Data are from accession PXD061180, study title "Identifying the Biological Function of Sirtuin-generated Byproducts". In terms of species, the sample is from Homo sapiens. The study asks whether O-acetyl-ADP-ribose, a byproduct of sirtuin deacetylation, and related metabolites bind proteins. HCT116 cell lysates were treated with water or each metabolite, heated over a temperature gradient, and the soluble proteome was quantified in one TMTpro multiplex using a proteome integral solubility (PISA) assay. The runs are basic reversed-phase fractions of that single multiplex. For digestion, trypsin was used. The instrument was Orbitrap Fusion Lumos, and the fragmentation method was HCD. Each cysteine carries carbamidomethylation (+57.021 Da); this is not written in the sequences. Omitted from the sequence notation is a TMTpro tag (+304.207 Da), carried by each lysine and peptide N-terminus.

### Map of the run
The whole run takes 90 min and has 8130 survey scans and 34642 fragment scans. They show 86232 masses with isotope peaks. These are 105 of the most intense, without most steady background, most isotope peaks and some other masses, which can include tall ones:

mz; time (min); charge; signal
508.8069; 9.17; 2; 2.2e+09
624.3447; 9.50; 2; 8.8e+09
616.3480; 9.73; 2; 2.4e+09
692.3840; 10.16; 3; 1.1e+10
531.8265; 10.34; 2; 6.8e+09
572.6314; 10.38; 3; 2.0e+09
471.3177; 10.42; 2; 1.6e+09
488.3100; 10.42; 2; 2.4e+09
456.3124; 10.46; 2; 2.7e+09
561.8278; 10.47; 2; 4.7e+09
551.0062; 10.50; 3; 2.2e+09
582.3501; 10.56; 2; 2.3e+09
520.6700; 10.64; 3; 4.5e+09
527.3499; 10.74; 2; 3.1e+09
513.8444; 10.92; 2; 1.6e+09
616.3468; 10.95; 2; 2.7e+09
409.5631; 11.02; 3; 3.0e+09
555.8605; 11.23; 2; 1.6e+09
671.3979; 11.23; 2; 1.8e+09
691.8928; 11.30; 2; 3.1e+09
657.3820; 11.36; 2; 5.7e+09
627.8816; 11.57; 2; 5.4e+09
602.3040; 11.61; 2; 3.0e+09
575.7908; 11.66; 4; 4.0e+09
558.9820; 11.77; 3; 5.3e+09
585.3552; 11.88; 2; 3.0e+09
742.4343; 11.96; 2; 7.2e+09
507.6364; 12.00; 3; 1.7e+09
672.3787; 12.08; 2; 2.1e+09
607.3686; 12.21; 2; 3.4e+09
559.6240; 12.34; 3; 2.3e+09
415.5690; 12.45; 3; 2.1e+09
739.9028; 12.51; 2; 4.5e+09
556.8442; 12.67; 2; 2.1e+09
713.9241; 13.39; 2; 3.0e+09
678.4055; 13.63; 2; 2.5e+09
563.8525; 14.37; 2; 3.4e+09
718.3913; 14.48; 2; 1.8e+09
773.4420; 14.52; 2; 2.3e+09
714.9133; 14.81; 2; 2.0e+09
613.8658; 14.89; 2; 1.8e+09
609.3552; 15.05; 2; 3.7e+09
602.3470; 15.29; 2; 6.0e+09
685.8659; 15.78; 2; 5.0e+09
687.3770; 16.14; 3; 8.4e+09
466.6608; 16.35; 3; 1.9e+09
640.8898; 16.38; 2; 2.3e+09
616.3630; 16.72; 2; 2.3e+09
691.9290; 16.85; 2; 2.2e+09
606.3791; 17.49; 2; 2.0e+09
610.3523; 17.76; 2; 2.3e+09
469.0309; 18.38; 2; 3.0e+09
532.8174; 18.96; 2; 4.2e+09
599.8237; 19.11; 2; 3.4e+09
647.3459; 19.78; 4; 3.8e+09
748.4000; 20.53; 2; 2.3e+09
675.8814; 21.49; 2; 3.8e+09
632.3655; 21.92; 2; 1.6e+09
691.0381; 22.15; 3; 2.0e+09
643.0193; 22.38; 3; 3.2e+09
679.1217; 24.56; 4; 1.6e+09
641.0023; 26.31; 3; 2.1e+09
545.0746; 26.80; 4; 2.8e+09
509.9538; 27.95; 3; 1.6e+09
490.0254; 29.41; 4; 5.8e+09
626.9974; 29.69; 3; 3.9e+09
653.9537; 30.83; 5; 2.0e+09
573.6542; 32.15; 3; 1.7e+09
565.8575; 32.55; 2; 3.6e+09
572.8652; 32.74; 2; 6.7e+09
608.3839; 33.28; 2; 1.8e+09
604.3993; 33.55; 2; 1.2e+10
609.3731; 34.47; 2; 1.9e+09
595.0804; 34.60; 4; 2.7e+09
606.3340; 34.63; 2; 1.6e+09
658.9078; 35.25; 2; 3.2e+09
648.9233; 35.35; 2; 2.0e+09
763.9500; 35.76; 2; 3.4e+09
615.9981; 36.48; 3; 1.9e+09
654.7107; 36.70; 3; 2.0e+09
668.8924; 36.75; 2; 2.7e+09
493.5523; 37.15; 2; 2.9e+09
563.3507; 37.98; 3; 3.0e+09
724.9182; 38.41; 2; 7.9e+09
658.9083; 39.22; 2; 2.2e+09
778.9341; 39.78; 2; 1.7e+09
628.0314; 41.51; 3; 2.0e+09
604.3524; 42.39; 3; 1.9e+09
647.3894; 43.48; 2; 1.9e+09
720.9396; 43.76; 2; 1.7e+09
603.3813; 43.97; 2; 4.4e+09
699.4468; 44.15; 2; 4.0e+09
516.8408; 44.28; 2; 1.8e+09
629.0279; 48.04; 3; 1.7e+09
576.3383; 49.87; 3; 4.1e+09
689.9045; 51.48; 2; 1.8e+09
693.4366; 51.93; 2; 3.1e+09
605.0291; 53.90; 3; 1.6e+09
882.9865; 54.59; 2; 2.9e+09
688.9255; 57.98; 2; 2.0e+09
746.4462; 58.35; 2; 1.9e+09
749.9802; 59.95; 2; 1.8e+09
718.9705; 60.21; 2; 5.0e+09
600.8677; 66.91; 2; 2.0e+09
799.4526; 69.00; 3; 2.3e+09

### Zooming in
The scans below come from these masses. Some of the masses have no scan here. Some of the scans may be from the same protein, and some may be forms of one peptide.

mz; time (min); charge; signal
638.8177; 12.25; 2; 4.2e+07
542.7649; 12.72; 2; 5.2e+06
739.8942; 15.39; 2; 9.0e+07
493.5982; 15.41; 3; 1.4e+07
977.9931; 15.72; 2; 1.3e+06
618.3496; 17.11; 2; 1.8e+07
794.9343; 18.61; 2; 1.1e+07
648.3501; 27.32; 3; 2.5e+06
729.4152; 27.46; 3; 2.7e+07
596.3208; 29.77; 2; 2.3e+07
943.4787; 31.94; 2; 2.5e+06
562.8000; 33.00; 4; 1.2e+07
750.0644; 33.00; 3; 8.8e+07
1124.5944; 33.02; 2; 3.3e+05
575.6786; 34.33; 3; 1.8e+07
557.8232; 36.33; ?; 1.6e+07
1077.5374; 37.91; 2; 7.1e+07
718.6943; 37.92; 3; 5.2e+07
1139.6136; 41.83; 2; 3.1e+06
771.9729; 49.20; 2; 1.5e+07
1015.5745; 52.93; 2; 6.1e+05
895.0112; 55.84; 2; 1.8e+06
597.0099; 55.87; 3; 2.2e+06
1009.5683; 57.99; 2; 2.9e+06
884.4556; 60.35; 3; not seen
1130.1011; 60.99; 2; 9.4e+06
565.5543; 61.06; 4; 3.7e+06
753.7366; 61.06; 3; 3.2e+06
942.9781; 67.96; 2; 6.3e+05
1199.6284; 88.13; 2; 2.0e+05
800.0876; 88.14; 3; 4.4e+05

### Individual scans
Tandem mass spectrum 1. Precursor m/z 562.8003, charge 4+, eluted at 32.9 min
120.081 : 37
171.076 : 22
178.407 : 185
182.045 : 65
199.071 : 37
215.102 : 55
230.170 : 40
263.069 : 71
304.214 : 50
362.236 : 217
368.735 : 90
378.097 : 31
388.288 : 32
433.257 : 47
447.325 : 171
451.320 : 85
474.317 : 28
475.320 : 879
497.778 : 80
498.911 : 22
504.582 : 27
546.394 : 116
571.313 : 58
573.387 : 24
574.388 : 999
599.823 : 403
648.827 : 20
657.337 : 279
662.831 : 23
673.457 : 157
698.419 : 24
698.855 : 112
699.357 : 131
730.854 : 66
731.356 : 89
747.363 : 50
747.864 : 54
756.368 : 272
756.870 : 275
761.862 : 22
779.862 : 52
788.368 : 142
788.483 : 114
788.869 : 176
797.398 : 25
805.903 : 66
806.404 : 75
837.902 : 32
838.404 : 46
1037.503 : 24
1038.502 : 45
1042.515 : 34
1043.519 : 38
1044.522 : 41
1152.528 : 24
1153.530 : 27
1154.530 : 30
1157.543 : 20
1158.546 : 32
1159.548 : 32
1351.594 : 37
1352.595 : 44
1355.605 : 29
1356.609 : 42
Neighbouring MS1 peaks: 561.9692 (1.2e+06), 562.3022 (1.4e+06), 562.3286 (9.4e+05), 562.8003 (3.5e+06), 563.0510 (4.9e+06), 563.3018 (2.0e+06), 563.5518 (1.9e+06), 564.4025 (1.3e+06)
Peak annotations:
ion	m/z
b3	574.39
b2	475.32
y7²⁺	599.82
y8²⁺	657.34
y10-CH4SO²⁺ isotope	756.87
y10-CH4SO²⁺	756.37
b1	362.24
y10²⁺ isotope	788.87
a2	447.33
b4	673.46
y10²⁺	788.37
y9-CH4SO²⁺ isotope	699.36
a3	546.39
b5	788.48
y9-CH4SO²⁺	698.86
y3²⁺	368.74
y9²⁺ isotope	731.36
y1	451.32
y5²⁺	497.78
y11-CH4SO²⁺ isotope	806.40
internal DM[+15.9949]	263.07
y9²⁺	730.85
y11-CH4SO²⁺	805.90
y6²⁺	571.31
internal VD	215.10
y10-NH3²⁺	779.86
y2²⁺	304.21
y4²⁺	433.26
y11²⁺ isotope	838.40
imm(F)	120.08
y11²⁺	837.90
internal DM[+15.9949]D	378.10
y8-NH3²⁺	648.83
Interpretation: GLVVDM[+15.9949]DGFEEERK - high, 99%
Protein: Alanine--tRNA ligase, cytoplasmic (AARS1, P49588)

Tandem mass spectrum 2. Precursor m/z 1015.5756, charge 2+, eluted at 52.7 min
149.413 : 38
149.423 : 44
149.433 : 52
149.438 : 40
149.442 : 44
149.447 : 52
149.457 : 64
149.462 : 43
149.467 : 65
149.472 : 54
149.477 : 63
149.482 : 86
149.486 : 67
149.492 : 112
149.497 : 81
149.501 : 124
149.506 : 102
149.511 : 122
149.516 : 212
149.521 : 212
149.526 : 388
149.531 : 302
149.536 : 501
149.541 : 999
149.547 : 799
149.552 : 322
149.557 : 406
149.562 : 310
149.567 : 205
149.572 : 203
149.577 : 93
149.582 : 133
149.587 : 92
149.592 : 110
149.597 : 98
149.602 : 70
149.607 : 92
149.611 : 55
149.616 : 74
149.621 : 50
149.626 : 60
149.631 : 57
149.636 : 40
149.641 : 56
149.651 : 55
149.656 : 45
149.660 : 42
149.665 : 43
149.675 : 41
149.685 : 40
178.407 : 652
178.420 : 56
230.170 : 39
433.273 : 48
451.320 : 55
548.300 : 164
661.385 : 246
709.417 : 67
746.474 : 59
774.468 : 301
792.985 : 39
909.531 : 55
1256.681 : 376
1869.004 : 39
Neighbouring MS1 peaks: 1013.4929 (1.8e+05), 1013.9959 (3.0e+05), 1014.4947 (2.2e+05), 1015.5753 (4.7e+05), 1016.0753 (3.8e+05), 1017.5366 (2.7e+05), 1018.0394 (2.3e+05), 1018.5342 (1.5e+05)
Peak annotations:
ion	m/z
y9	1256.68
b4	774.47
b3	661.39
b2	548.30
y4	709.42
a4	746.47
y6	909.53
y1	451.32
b1	433.27
Interpretation: QDLIPSYSLGSNK - fairly high, 90%
Protein: Kinesin-like protein KIF13B (KIF13B, Q9NQT8)

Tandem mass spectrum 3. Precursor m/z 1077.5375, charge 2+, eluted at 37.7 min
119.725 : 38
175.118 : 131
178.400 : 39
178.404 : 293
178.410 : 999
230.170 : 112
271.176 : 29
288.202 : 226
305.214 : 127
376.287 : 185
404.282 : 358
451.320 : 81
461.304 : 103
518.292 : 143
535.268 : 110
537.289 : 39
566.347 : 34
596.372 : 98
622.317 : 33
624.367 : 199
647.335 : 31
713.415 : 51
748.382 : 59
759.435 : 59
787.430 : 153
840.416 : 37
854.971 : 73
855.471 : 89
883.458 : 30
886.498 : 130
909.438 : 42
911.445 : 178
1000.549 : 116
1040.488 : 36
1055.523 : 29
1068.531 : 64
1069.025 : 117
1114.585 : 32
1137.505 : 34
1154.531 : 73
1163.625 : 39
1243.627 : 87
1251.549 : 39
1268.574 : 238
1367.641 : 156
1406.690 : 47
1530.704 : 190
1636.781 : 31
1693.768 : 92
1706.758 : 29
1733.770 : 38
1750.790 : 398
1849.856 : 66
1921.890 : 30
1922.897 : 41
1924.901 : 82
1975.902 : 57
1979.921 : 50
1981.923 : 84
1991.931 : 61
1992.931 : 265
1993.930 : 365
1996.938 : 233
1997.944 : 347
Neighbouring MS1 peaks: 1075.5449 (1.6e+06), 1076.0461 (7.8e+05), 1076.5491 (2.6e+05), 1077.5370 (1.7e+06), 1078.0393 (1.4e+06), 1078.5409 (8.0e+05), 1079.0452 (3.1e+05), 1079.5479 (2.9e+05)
Peak annotations:
ion	m/z
y14	1750.79
b1	404.28
y10	1268.57
y2	288.20
b3	624.37
y12	1530.70
a1	376.29
y7	911.45
y11	1367.64
b4	787.43
y4	518.29
y1	175.12
b5	886.50
tag ion	305.21
precursor-NH3²⁺	1069.03
b6	1000.55
b2	461.30
a3	596.37
y13	1693.77
b8	1243.63
y9	1154.53
b13-NH3	1849.86
precursor-H2O²⁺	1068.53
a4	759.44
y6	748.38
b9	1406.69
y10-NH3	1251.55
y14-NH3	1733.77
y8	1040.49
y9-NH3	1137.51
b7	1114.59
b11	1636.78
y5	647.34
y2-NH3	271.18
Interpretation: VGYYVNNEYTETELR - high, 99%
Protein: Histone chaperone ASF1A (ASF1A, Q9Y294)

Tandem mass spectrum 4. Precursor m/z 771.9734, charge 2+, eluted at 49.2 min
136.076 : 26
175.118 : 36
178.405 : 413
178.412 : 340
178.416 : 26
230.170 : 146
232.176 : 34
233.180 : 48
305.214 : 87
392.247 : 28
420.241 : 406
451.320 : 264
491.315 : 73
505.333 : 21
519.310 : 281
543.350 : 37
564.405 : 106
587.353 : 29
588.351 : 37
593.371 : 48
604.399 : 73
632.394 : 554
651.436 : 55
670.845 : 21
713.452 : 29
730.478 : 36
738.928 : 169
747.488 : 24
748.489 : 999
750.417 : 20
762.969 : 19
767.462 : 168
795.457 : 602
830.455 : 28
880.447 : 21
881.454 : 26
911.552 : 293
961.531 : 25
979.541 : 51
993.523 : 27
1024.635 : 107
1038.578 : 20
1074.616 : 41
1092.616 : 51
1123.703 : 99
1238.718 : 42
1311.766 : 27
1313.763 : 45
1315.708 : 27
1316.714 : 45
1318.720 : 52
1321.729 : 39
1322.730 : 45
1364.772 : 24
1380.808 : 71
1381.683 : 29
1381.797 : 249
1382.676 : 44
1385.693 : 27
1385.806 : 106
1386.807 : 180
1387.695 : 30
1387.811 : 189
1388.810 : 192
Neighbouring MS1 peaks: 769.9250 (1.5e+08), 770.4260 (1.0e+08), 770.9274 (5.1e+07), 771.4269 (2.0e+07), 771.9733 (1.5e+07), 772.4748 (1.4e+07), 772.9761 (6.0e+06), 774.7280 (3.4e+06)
Peak annotations:
ion	m/z
y4	748.49
b4	795.46
b3	632.39
b1	420.24
y5	911.55
b2	519.31
y1	451.32
a4	767.46
y6	1024.64
y2	564.41
y7	1123.70
tag ion	305.21
a2	491.32
a3	604.40
y3	651.44
b6	979.54
b7	1092.62
b7-H2O	1074.62
y4-H2O	730.48
a1	392.25
imm(Y)	136.08
b6-H2O	961.53
precursor-H2O²⁺	762.97
Interpretation: DVLYPSLK - high, 99%
Protein: Peroxisomal biogenesis factor 19 (PEX19, P40855)

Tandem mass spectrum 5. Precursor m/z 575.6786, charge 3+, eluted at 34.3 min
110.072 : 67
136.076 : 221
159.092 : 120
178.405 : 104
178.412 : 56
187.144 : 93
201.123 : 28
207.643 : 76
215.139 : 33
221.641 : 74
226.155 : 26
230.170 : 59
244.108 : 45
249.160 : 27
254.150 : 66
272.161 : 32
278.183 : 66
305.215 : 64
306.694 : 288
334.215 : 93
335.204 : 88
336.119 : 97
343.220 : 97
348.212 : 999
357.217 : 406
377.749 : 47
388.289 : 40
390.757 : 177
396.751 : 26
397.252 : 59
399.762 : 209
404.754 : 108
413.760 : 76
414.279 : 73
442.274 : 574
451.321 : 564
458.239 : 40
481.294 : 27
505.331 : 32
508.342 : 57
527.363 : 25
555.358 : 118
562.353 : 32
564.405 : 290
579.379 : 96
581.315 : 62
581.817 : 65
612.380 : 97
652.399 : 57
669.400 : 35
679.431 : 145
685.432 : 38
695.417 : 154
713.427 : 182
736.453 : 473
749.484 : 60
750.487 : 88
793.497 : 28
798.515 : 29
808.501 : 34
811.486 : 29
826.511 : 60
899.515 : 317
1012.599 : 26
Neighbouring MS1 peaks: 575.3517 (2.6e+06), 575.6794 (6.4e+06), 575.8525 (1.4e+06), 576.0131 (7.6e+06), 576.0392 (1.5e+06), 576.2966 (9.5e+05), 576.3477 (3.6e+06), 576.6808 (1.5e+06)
Peak annotations:
ion	m/z
b4-H2O²⁺	348.21
b1	442.27
y1	451.32
y4	736.45
b4²⁺	357.22
y5	899.52
y2	564.41
b3²⁺	306.69
imm(Y)	136.08
b4	713.43
b4-H2O	695.42
y3	679.43
b2	555.36
b5-H2O²⁺	404.75
b3	612.38
internal YGD	336.12
internal TI-CO	187.14
b5²⁺	413.76
b1²⁺	221.64
a1	414.28
imm(H)	110.07
b2²⁺	278.18
internal IGT-H2O	254.15
b8²⁺ isotope	581.82
tag ion	305.22
b8²⁺	581.32
b5	826.51
a4	685.43
b5-H2O	808.50
internal TI	215.14
internal IGT	272.16
a5	798.52
y6	1012.60
a2	527.36
Interpretation: HIGTIYGDLK - high, 99%
Protein: Alanine--tRNA ligase, cytoplasmic (AARS1, P49588)

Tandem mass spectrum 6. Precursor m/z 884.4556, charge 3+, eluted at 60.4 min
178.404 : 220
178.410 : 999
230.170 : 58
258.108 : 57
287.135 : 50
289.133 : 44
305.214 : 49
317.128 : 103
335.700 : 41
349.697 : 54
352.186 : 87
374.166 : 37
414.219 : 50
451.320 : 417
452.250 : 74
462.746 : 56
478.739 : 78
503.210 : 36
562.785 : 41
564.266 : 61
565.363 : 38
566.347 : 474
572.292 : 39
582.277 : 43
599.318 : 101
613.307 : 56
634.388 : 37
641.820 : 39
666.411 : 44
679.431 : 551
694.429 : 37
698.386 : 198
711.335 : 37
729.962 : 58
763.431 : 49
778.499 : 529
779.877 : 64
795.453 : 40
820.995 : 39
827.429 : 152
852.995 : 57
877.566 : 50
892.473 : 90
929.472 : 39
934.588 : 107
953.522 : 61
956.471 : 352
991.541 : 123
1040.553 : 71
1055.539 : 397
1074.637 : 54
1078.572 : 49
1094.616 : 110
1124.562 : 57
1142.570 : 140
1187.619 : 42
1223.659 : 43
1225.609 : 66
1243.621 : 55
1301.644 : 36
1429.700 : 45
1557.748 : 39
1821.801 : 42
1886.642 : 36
Peak annotations:
ion	m/z
y3	679.43
y4	778.50
y2	566.35
y1	451.32
b6	1055.54
b5	956.47
b3	698.39
b4	827.43
b7	1142.57
b6-CH4SO	991.54
y7	1094.62
y6	934.59
internal CGV	317.13
b2	599.32
b5-CH4SO	892.47
b1	452.25
b8-H2O	1225.61
internal QE	258.11
b7-H2O	1124.56
b8	1243.62
internal TGQ	287.14
y5	877.57
b4-CH4SO	763.43
tag ion	305.21
b7-CH4SO	1078.57
y8	1223.66
b11	1557.75
b3-CH4SO	634.39
internal STGQ	374.17
Interpretation: M[+15.9949]FVEEVSTGQECGVVLDK - high, 99%
Protein: Alanine--tRNA ligase, cytoplasmic (AARS1, P49588)

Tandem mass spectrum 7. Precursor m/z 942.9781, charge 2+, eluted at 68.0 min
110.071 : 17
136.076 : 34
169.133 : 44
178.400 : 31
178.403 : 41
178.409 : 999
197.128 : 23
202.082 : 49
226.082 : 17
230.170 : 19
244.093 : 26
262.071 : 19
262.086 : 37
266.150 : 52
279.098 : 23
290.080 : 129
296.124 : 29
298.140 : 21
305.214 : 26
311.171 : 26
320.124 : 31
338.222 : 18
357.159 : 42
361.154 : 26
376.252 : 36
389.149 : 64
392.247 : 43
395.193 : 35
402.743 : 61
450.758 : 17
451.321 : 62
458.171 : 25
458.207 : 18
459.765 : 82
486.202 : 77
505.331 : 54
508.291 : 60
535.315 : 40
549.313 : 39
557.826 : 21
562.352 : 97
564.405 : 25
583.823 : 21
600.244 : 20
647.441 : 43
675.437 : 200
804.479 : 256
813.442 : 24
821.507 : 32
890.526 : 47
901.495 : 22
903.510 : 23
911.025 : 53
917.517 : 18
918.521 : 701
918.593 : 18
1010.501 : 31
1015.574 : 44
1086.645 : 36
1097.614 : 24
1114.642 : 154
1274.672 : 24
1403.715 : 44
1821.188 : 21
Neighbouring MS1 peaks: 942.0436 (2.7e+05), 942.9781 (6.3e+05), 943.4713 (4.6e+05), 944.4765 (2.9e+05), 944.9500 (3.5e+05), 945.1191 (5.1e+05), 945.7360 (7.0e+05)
Peak annotations:
ion	m/z
b6	918.52
b5	804.48
b4	675.44
b8	1114.64
b3	562.35
internal PVCE	486.20
internal VCE	389.15
b2	505.33
a6	890.53
b7	1015.57
b10	1403.72
a4	647.44
b1	392.25
internal PVC	357.16
a8	1086.65
imm(Y)	136.08
y2	296.12
tag ion	305.21
internal NPV	311.17
b8-NH3	1097.61
b9	1274.67
y2-NH3	279.10
b6-NH3	901.50
Interpretation: SLGIENPVCEVSNY - fairly high, 90%
Protein: Malonyl-CoA-acyl carrier protein transacylase, mitochondrial (MCAT, Q8IVS2)

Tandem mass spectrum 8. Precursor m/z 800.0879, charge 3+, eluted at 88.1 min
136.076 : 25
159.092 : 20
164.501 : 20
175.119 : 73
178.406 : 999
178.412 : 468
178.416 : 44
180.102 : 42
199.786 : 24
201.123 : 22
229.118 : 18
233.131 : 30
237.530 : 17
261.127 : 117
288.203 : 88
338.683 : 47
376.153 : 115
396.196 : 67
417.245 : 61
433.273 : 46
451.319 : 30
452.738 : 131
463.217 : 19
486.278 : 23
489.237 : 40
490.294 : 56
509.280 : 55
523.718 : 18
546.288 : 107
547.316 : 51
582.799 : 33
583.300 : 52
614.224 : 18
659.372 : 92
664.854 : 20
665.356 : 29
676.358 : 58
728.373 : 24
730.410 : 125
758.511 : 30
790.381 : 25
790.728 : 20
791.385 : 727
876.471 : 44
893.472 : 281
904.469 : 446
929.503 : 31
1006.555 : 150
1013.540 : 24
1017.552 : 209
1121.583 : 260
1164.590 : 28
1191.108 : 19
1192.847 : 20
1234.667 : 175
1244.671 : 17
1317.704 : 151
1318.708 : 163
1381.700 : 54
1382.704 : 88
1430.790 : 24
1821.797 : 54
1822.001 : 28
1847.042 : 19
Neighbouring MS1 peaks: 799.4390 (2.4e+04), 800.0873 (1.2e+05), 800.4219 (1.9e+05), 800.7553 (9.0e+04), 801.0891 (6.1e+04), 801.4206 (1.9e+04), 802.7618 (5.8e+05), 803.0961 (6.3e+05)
Peak annotations:
ion	m/z
b6	791.39
b7	904.47
y7	893.47
y9	1121.58
b8	1017.55
y10	1234.67
y11-CH4SO isotope	1318.71
y11-CH4SO	1317.70
y8	1006.56
y6	730.41
internal IM[+15.9949]	261.13
internal M[+15.9949]LD	376.15
y4	546.29
y5	659.37
y2	288.20
y11 isotope	1382.70
y1	175.12
y3	417.25
b5	676.36
b3	490.29
y11	1381.70
b4	547.32
b2	433.27
a7	876.47
internal DLIM[+15.9949]	489.24
internal IM[+15.9949]-CO	233.13
b9	1164.59
imm(Y)	136.08
y12-CH4SO	1430.79
internal DL-CO	201.12
internal DIYA	463.22
internal DL	229.12
Interpretation: GAGGEDLIM[+15.9949]LDIYAIEELR - high, 99%
Protein: Alanine--tRNA ligase, cytoplasmic (AARS1, P49588)

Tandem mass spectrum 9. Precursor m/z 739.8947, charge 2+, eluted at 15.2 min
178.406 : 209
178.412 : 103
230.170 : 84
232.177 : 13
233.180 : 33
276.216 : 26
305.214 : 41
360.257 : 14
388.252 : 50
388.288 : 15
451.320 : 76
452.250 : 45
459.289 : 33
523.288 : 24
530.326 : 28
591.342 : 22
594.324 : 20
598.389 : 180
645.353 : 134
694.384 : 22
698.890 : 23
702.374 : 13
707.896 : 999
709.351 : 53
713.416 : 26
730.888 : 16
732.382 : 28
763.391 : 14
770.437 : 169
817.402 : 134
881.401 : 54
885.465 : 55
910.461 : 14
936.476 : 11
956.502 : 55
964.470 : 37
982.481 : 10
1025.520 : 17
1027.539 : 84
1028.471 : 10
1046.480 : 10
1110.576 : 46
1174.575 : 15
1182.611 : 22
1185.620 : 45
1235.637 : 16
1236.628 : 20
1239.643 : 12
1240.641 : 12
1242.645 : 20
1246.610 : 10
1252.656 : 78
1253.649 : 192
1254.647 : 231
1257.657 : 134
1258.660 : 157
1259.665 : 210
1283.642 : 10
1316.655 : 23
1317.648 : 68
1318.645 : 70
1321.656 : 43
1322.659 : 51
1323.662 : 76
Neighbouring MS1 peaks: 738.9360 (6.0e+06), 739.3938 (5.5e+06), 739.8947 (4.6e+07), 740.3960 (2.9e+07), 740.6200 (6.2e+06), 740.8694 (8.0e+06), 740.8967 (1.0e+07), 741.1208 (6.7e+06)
Peak annotations:
ion	m/z
precursor-CH4SO²⁺	707.90
y2	598.39
y4	770.44
b6-CH4SO	817.40
b4-CH4SO	645.35
y7	1027.54
y1	451.32
y6	956.50
y5	885.47
b6	881.40
b4	709.35
b1	452.25
tag ion	305.21
b7-CH4SO	964.47
b2-CH4SO	459.29
b3-CH4SO	530.33
y3	713.42
b2	523.29
b3	594.32
precursor-H2O²⁺	730.89
b5-CH4SO	702.37
b7	1028.47
Interpretation: M[+15.9949]AADGDFK - high, 99%
Protein: Galectin-1 (LGALS1, P09382)

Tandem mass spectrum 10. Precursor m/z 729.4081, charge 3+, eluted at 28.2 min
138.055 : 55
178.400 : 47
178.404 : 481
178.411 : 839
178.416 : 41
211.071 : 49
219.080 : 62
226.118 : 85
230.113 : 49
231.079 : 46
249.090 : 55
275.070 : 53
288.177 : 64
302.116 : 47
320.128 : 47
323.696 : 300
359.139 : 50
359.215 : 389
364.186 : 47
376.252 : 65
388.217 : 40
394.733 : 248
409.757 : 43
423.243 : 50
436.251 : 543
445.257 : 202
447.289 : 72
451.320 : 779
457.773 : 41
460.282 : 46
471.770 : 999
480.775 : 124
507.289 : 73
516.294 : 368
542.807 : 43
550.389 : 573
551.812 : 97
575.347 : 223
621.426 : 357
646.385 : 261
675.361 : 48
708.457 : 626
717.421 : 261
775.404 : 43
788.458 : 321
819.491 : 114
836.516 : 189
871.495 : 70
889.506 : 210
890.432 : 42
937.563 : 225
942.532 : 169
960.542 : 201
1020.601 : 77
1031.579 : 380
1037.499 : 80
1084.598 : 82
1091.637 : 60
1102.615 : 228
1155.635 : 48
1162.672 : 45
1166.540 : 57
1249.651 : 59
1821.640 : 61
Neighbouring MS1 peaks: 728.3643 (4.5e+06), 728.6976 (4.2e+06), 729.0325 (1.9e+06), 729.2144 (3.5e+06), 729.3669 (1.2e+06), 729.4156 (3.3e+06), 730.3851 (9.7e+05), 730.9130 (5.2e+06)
Peak annotations:
ion	m/z
y1	451.32
y4	708.46
y2	550.39
b9	1031.58
y3	621.43
b6	788.46
b4	646.39
b5	717.42
b10	1102.62
y6	937.56
b3	575.35
b7	889.51
b8	960.54
y5	836.52
b8-H2O	942.53
y5-NH3	819.49
y7	1084.60
y7-CH4SO	1020.60
b2	447.29
b7-H2O	871.50
b1	376.25
internal AM[+15.9949]	219.08
y8-CH4SO	1091.64
b11	1249.65
internal M[+15.9949]T	249.09
internal TQ	230.11
y8	1155.64
internal AM[+15.9949]T	320.13
internal AM[+15.9949]T-H2O	302.12
internal M[+15.9949]T-H2O	231.08
y6-H2O²⁺	460.28
y9-CH4SO	1162.67
y5-H2O²⁺	409.76
y7²⁺	542.81
Interpretation: AAQAAATAAAM[+15.9949]TQSAVK - high, 99%
Protein: Muscleblind-like protein 1 (MBNL1, Q9NR56)

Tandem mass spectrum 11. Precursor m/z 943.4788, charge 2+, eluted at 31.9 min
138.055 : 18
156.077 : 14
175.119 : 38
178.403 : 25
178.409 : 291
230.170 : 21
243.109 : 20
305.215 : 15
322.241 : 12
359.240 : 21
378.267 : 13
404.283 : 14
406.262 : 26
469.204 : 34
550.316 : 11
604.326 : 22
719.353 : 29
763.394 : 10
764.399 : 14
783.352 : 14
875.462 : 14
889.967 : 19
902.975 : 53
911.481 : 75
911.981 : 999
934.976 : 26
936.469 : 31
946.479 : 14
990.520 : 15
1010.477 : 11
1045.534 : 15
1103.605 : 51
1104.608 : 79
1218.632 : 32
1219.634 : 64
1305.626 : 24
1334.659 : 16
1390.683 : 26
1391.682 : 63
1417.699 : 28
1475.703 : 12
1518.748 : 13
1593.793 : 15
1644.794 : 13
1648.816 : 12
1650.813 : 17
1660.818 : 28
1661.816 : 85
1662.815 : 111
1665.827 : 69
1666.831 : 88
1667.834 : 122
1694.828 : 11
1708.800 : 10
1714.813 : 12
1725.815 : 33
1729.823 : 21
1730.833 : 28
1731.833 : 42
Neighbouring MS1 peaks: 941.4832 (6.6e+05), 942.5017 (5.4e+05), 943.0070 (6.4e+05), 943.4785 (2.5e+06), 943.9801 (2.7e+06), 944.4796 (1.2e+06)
Peak annotations:
ion	m/z
precursor-CH4SO²⁺	911.48
y10	1103.61
y1	175.12
y11	1218.63
b4-CH4SO	719.35
b1	406.26
b3-CH4SO	604.33
y3	359.24
y9	990.52
tag ion	305.22
b4	783.35
b6-CH4SO	946.48
a1	378.27
b6	1010.48
y7	763.39
Interpretation: TM[+15.9949]DDLNLSTSEALR - fairly high, 90%
Protein: Diacylglycerol kinase alpha (DGKA, P23743)

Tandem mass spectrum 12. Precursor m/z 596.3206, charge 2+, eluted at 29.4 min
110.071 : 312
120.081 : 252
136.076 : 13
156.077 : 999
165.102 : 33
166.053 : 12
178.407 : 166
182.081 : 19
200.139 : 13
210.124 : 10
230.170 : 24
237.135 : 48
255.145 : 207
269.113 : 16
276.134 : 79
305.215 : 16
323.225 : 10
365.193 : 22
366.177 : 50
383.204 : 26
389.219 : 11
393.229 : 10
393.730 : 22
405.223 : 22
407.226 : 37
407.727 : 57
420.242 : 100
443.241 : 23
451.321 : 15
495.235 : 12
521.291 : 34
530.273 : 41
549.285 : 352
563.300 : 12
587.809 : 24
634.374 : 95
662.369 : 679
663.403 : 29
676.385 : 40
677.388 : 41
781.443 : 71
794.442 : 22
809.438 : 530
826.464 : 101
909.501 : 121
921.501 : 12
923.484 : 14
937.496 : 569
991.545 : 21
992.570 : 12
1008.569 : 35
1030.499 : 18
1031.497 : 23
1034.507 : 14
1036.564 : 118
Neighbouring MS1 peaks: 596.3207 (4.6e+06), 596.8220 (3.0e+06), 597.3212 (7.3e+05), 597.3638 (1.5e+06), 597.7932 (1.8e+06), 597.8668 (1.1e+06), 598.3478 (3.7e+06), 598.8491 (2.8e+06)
Peak annotations:
ion	m/z
y1	156.08
b3	662.37
b5	937.50
b4	809.44
b2	549.29
imm(H)	110.07
imm(F)	120.08
y2	255.15
a5	909.50
b6	1036.56
b1	420.24
a3	634.37
internal FQ	276.13
a4	781.44
y3-NH3	366.18
y2-H2O	237.14
y4	530.27
a6	1008.57
a2	521.29
y3	383.20
precursor-NH3²⁺	587.81
y3-H2O	365.19
tag ion	305.22
internal IFQ	389.22
Interpretation: DEIFQVH - high, 99%
Protein: Histone-binding protein RBBP7 (RBBP7, Q16576)

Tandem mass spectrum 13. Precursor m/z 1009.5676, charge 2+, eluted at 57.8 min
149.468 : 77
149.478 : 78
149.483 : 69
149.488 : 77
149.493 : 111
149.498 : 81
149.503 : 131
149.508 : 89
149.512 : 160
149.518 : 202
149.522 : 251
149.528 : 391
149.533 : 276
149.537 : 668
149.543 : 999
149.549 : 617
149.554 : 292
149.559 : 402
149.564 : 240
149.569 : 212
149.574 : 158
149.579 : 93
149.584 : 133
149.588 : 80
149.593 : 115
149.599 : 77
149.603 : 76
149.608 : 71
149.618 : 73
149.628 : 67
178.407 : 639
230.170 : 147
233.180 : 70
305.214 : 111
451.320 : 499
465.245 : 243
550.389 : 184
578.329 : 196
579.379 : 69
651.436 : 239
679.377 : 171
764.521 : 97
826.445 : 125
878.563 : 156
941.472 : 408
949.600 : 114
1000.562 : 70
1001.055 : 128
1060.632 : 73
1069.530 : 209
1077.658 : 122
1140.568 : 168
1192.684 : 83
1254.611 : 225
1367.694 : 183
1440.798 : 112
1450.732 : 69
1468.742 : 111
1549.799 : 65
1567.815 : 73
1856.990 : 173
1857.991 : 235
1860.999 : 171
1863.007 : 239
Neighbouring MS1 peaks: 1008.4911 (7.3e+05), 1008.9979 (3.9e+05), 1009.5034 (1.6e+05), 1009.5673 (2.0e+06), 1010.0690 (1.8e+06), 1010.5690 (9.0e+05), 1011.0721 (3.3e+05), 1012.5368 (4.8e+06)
Peak annotations:
ion	m/z
y1	451.32
b5	941.47
b1	465.25
y3	651.44
b8	1254.61
b6	1069.53
b2	578.33
y2	550.39
b9	1367.69
b3	679.38
b7	1140.57
y5	878.56
precursor-NH3²⁺	1001.06
b4	826.45
y7	1077.66
y6	949.60
y10	1440.80
tag ion	305.21
b10	1468.74
y4	764.52
y8	1192.68
b11	1567.82
y7-NH3	1060.63
precursor-H2O²⁺	1000.56
b10-H2O	1450.73
b11-H2O	1549.80
Interpretation: CITFDQANLTVK - high, 99%
Protein: Galectin-1 (LGALS1, P09382)

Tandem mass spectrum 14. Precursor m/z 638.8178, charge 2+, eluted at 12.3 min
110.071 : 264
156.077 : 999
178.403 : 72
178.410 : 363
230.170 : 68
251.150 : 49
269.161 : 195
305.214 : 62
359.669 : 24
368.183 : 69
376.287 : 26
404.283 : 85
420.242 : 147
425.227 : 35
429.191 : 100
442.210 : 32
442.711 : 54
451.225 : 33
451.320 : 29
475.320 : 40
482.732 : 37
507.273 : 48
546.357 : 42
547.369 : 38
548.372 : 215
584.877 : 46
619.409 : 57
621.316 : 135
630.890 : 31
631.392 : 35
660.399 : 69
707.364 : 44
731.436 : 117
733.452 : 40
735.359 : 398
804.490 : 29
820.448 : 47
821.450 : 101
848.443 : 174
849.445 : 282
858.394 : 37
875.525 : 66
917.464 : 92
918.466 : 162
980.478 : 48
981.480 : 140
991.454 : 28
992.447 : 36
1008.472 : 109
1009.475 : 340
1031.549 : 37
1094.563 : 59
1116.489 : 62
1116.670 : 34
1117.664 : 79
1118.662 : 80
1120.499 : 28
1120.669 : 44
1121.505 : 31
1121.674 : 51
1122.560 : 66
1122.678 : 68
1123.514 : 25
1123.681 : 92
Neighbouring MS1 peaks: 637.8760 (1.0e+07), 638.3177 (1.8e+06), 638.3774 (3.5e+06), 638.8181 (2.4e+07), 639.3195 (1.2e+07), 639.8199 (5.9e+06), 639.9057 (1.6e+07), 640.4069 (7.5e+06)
Peak annotations:
ion	m/z
y1	156.08
b4	735.36
imm(H)	110.07
y2	269.16
b5	848.44
b1	420.24
b3	621.32
b6	1008.47
y3	429.19
tag ion	305.21
y2-H2O	251.15
a6	980.48
b2	507.27
a5	820.45
a4	707.36
b6-NH3	991.45
Interpretation: DSNNLCLH - high, 99%
Protein: Galectin-1 (LGALS1, P09382)

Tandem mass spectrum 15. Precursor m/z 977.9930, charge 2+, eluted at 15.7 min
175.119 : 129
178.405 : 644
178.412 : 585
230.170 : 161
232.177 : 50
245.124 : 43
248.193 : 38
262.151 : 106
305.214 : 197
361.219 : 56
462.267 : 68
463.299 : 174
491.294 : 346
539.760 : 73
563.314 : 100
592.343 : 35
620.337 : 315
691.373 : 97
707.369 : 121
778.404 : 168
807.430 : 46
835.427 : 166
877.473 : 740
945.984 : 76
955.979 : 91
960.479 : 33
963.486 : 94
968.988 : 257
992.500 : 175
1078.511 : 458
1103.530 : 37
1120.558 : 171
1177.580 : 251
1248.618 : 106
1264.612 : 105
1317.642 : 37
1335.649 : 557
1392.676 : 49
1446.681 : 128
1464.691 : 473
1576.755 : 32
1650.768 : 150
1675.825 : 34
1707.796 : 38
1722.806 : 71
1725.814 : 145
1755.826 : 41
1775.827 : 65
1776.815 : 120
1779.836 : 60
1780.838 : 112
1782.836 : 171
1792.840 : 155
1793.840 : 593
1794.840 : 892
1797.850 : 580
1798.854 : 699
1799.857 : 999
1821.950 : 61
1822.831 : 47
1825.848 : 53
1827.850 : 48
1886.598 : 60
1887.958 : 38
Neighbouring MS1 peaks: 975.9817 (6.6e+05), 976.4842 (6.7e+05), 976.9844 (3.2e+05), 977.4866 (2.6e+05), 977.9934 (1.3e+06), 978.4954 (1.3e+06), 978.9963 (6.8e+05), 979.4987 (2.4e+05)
Peak annotations:
ion	m/z
y8	877.47
y12	1335.65
y13	1464.69
b6	1078.51
b1	491.29
b2	620.34
precursor-H2O²⁺	968.99
b7	1177.58
tag ion	305.21
y9	992.50
a1	463.30
y10	1120.56
y7	778.40
b4	835.43
y1	175.12
y13-H2O	1446.68
b3	707.37
y2	262.15
y11	1248.62
b8	1264.61
y5	563.31
y6	691.37
b5	963.49
y4	462.27
y3	361.22
b9	1392.68
a4	807.43
y2-NH3	245.12
y12-H2O	1317.64
y10-NH3	1103.53
a2	592.34
b12-H2O	1675.83
b11-H2O	1576.76
Interpretation: WESQQDVSQTTVSR - high, 99%
Protein: Kinesin-like protein KIF13B (KIF13B, Q9NQT8)

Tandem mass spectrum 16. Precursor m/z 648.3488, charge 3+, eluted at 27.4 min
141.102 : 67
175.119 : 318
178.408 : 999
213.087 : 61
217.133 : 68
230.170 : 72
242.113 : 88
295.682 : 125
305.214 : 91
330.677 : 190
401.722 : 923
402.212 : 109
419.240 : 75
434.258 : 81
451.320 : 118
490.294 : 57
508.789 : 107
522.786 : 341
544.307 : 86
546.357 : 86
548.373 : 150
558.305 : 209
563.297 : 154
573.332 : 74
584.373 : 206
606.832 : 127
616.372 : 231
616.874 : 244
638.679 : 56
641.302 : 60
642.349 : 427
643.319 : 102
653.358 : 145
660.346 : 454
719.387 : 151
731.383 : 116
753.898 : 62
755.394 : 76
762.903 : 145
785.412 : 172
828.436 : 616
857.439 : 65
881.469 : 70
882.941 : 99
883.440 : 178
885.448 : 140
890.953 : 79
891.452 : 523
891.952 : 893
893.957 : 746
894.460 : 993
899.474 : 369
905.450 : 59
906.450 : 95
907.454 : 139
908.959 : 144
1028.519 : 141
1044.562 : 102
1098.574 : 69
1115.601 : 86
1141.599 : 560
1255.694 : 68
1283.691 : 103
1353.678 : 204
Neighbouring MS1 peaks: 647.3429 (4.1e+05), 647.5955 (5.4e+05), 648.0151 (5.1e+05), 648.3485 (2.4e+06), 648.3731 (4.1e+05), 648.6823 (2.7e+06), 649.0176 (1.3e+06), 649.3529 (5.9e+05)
Peak annotations:
ion	m/z
b4²⁺	401.72
y8	828.44
y11	1141.60
y6	660.35
b9²⁺	642.35
y9	899.47
b6²⁺	522.79
y1	175.12
b7²⁺	558.31
y13	1353.68
y6²⁺	330.68
b4-NH3	785.41
y5	563.30
b11²⁺	719.39
b12²⁺	762.90
y10	1028.52
b8²⁺	606.83
b2²⁺	295.68
y7	731.38
y3-NH3	402.21
b9	1283.69
y6-NH3	643.32
b6	1044.56
tag ion	305.21
internal PGS	242.11
b7	1115.60
b1	434.26
y14²⁺	755.39
y3	419.24
b2-NH3	573.33
y9-H2O	881.47
b7-NH3	1098.57
a9	1255.69
b12-H2O²⁺	753.90
internal PD	213.09
Interpretation: ERPDLEAPAPGSPFR - high, 99%
Protein: Kinesin-like protein KIF13B (KIF13B, Q9NQT8)

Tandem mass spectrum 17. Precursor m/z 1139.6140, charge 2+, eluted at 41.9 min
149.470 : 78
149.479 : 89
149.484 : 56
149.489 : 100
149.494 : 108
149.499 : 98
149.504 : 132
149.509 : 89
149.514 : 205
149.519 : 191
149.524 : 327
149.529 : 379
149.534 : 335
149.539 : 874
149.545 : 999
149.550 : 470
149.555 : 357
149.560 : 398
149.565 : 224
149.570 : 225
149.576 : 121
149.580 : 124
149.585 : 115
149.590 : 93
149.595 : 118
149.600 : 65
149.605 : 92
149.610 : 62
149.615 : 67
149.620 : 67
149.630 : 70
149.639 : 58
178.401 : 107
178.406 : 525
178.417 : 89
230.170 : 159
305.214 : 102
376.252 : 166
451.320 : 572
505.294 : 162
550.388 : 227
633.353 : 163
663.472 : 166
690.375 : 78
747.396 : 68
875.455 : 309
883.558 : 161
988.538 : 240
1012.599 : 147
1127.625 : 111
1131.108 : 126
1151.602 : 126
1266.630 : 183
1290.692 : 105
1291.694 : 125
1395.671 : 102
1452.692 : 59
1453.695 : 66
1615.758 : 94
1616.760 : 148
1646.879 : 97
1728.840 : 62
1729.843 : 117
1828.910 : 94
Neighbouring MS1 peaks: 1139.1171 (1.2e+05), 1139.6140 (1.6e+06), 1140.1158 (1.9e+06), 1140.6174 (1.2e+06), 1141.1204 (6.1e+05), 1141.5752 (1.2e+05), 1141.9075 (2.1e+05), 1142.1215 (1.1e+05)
Peak annotations:
ion	m/z
y1	451.32
b6	875.46
b7	988.54
y2	550.39
b9	1266.63
b1	376.25
y3	663.47
b3	633.35
b2	505.29
y5	883.56
b12 isotope	1616.76
y6	1012.60
precursor-NH3²⁺	1131.11
b8	1151.60
y8 isotope	1291.69
b13 isotope	1729.84
y7	1127.63
y8	1290.69
tag ion	305.21
b10	1395.67
b12	1615.76
b4	690.38
b5	747.40
b11 isotope	1453.70
b13	1728.84
b11	1452.69
Interpretation: AEQGGQIYDEGYLVK - high, 99%
Protein: Alanine--tRNA ligase, cytoplasmic (AARS1, P49588)

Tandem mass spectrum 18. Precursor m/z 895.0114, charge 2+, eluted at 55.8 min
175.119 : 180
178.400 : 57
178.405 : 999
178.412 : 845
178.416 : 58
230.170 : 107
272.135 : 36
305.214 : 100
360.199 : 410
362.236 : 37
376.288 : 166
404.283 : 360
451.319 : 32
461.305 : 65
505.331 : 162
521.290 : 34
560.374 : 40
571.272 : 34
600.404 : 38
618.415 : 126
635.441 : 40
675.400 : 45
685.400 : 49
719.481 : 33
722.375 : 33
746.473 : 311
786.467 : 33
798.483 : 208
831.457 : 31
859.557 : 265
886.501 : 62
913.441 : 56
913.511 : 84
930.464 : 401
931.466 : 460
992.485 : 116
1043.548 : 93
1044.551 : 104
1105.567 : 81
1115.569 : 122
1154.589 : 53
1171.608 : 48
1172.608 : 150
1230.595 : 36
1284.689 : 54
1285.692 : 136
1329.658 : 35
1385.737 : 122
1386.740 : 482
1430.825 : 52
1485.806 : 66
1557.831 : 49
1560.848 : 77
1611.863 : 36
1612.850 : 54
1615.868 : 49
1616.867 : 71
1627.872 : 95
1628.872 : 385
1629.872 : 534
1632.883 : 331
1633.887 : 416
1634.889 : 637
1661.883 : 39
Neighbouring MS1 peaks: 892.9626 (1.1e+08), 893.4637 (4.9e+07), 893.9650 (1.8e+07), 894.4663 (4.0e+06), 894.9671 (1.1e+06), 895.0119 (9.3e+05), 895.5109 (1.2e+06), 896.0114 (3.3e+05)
Peak annotations:
ion	m/z
y9 isotope	931.47
y3	360.20
y9	930.46
b1	404.28
b4	746.47
b5	859.56
y1	175.12
a1	376.29
b2	505.33
b3	618.42
y13	1385.74
y10 isotope	1044.55
tag ion	305.21
y10	1043.55
precursor-NH3²⁺	886.50
y9-NH3	913.44
y12	1284.69
y11-NH3	1154.59
y11	1171.61
b3-H2O	600.40
y2-NH3	272.14
internal PASSLD	571.27
Interpretation: VTLQIPASSLDANR - high, 99%
Protein: Kinesin-like protein KIF13B (KIF13B, Q9NQT8)

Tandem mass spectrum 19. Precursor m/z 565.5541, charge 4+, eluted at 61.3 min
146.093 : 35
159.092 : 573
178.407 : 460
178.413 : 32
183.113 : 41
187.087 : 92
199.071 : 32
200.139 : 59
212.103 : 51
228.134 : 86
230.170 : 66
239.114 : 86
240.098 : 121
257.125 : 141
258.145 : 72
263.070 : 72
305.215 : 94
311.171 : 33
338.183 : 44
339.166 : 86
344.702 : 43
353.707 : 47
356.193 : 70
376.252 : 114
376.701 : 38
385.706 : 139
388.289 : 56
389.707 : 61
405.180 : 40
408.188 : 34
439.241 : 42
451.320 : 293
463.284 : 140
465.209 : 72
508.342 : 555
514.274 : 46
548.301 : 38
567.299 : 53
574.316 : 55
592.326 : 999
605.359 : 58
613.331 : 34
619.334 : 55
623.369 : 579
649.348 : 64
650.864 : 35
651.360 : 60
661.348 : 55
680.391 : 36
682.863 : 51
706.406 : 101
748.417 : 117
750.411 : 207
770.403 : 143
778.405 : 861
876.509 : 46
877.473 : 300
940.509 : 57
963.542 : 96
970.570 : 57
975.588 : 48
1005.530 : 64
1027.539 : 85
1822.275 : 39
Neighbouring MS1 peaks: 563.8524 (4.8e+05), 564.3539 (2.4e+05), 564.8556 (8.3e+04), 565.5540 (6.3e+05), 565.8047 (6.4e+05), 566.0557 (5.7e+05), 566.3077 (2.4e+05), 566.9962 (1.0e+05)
Peak annotations:
ion	m/z
b3	592.33
b4	778.41
y3	623.37
imm(W)	159.09
y2	508.34
b5	877.47
y1	451.32
a4	750.41
y4	770.40
internal QQ	257.13
b2	463.28
y4²⁺	385.71
b1	376.25
y4-CH4SO	706.41
y7-CH4SO	963.54
tag ion	305.22
internal VQ	228.13
y7	1027.54
internal M[+15.9949]D	263.07
internal SGL	258.15
internal VQQ	356.19
b6	1005.53
internal VQ-CO	200.14
y3-H2O	605.36
y6	940.51
b3-H2O	574.32
y10-H2O²⁺	682.86
y4-CH4SO²⁺	353.71
y6-CH4SO	876.51
y7²⁺	514.27
internal SGLM[+15.9949]	405.18
y4-H2O²⁺	376.70
Interpretation: ASEWVQQVSGLM[+15.9949]DGK - high, 99%
Protein: Alanine--tRNA ligase, cytoplasmic (AARS1, P49588)

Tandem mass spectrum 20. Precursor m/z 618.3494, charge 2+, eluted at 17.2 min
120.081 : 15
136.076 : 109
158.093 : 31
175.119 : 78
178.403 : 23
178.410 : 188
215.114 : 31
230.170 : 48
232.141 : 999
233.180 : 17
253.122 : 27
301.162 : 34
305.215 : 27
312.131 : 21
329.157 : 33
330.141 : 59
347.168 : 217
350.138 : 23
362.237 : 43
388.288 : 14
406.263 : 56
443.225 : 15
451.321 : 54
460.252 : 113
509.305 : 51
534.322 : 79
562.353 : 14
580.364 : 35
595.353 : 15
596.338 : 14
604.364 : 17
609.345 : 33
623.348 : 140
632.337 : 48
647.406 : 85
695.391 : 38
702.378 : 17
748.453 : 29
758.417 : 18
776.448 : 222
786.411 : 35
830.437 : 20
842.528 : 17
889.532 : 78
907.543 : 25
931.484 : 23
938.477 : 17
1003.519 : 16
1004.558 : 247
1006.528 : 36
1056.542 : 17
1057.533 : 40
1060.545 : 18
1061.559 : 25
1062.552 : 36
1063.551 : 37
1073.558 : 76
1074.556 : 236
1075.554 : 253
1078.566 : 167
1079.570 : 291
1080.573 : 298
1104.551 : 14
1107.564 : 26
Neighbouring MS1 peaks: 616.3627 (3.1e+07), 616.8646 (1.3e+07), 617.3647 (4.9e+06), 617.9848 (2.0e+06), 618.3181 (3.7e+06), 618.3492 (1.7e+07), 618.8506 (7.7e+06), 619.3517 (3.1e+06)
Peak annotations:
ion	m/z
y2	232.14
b6	1004.56
b4	776.45
y3	347.17
y4	460.25
b3	647.41
b2	534.32
y1	175.12
b5	889.53
y3-NH3	330.14
b1	406.26
y3-H2O	329.16
precursor-H2O²⁺	609.35
y2-NH3	215.11
y1-NH3	158.09
a4	748.45
tag ion	305.22
y7	830.44
y6	702.38
y4-NH3	443.23
Interpretation: TQLEIN[+0.9840]GR - high, 99%
Protein: Muscleblind-like protein 1 (MBNL1, Q9NR56) (or a close relative)

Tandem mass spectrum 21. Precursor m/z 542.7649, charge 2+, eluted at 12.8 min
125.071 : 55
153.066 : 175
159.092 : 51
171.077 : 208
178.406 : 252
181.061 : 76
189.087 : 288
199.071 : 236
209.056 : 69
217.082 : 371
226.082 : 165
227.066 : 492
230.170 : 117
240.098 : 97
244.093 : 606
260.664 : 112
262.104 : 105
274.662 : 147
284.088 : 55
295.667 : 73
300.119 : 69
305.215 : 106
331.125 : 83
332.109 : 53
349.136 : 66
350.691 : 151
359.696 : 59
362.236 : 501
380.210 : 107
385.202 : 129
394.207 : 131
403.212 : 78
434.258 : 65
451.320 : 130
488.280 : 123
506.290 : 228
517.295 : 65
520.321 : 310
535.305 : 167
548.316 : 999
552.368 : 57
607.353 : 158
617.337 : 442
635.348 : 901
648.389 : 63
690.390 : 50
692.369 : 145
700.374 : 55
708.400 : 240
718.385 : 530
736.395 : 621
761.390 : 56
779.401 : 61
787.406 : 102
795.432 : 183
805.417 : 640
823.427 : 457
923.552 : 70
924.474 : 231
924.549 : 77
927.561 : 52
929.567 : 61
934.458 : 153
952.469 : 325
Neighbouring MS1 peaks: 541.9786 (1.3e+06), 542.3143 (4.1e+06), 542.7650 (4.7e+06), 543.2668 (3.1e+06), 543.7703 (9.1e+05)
Peak annotations:
ion	m/z
b2	548.32
b3	635.35
b5-H2O	805.42
b4	736.40
y2-H2O	244.09
b4-H2O	718.39
b1	362.24
b5	823.43
b3-H2O	617.34
internal SE	217.08
b6	952.47
a2	520.32
internal ST	189.09
a4	708.40
internal SE-H2O	199.07
a6	924.47
internal ST-H2O	171.08
a5	795.43
a3	607.35
b6-H2O	934.46
tag ion	305.22
y2	262.10
y3-H2O	331.13
y3	349.14
y3-NH3	332.11
imm(W)	159.09
Interpretation: GWSTSEN - high, 99%
Protein: Histone chaperone ASF1A (ASF1A, Q9Y294)

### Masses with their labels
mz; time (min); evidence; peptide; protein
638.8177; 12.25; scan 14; DSNNLCLH; LGALS1
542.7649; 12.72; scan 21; GWSTSEN; ASF1A
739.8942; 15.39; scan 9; M[+15.9949]AADGDFK; LGALS1
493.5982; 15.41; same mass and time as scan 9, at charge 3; M[+15.9949]AADGDFK; LGALS1
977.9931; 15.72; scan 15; WESQQDVSQTTVSR; KIF13B
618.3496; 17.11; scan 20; TQLEIN[+0.9840]GR; MBNL1 (or a close relative)
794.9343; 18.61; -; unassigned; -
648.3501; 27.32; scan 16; ERPDLEAPAPGSPFR; KIF13B
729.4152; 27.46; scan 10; AAQAAATAAAM[+15.9949]TQSAVK; MBNL1
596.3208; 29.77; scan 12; DEIFQVH; RBBP7
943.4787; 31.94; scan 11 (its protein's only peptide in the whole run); TM[+15.9949]DDLNLSTSEALR; DGKA (rests on one peptide)
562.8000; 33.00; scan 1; GLVVDM[+15.9949]DGFEEERK; AARS1
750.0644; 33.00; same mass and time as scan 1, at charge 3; GLVVDM[+15.9949]DGFEEERK; AARS1
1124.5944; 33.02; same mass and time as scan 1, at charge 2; GLVVDM[+15.9949]DGFEEERK; AARS1
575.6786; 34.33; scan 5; HIGTIYGDLK; AARS1
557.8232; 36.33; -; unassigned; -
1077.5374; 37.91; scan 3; VGYYVNNEYTETELR; ASF1A
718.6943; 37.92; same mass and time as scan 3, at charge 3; VGYYVNNEYTETELR; ASF1A
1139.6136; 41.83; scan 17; AEQGGQIYDEGYLVK; AARS1
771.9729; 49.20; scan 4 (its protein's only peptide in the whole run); DVLYPSLK; PEX19 (rests on one peptide)
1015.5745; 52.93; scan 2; QDLIPSYSLGSNK; KIF13B
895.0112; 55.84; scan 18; VTLQIPASSLDANR; KIF13B
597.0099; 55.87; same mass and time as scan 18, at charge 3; VTLQIPASSLDANR; KIF13B
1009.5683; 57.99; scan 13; CITFDQANLTVK; LGALS1
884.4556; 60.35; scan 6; M[+15.9949]FVEEVSTGQECGVVLDK; AARS1
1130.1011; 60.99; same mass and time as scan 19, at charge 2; ASEWVQQVSGLM[+15.9949]DGK; AARS1
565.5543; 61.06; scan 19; ASEWVQQVSGLM[+15.9949]DGK; AARS1
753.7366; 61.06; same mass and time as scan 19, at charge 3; ASEWVQQVSGLM[+15.9949]DGK; AARS1
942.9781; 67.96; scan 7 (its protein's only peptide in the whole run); SLGIENPVCEVSNY; MCAT (rests on one peptide)
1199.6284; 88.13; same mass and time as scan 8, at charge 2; GAGGEDLIM[+15.9949]LDIYAIEELR; AARS1
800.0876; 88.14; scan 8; GAGGEDLIM[+15.9949]LDIYAIEELR; AARS1

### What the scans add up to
- Scans 1, 5, 6, 8, 17 and 19: 6 peptides of Alanine--tRNA ligase, cytoplasmic (AARS1, P49588). These scans cover residues 433-446, 456-474, 514-531, 536-550, 575-584 and 916-930 of its 968 residues.
- Scans 2, 15, 16 and 18: 4 peptides of Kinesin-like protein KIF13B (KIF13B, Q9NQT8). These scans cover residues 715-728, 1393-1405, 1408-1421 and 1633-1647 of its 1826 residues.
- Scans 3 and 21: 2 peptides of Histone chaperone ASF1A (ASF1A, Q9Y294). These scans cover residues 109-123 and 185-191 of its 204 residues.
- Scans 9, 13 and 14: 3 peptides of Galectin-1 (LGALS1, P09382). These scans cover residues 38-45, 89-100 and 121-128 of its 135 residues.
- Scans 10 and 20: 2 peptides of Muscleblind-like protein 1 (MBNL1, Q9NR56). These scans cover residues 77-84 and 259-275 of its 388 residues. 1 of the peptides could also come from a close relative.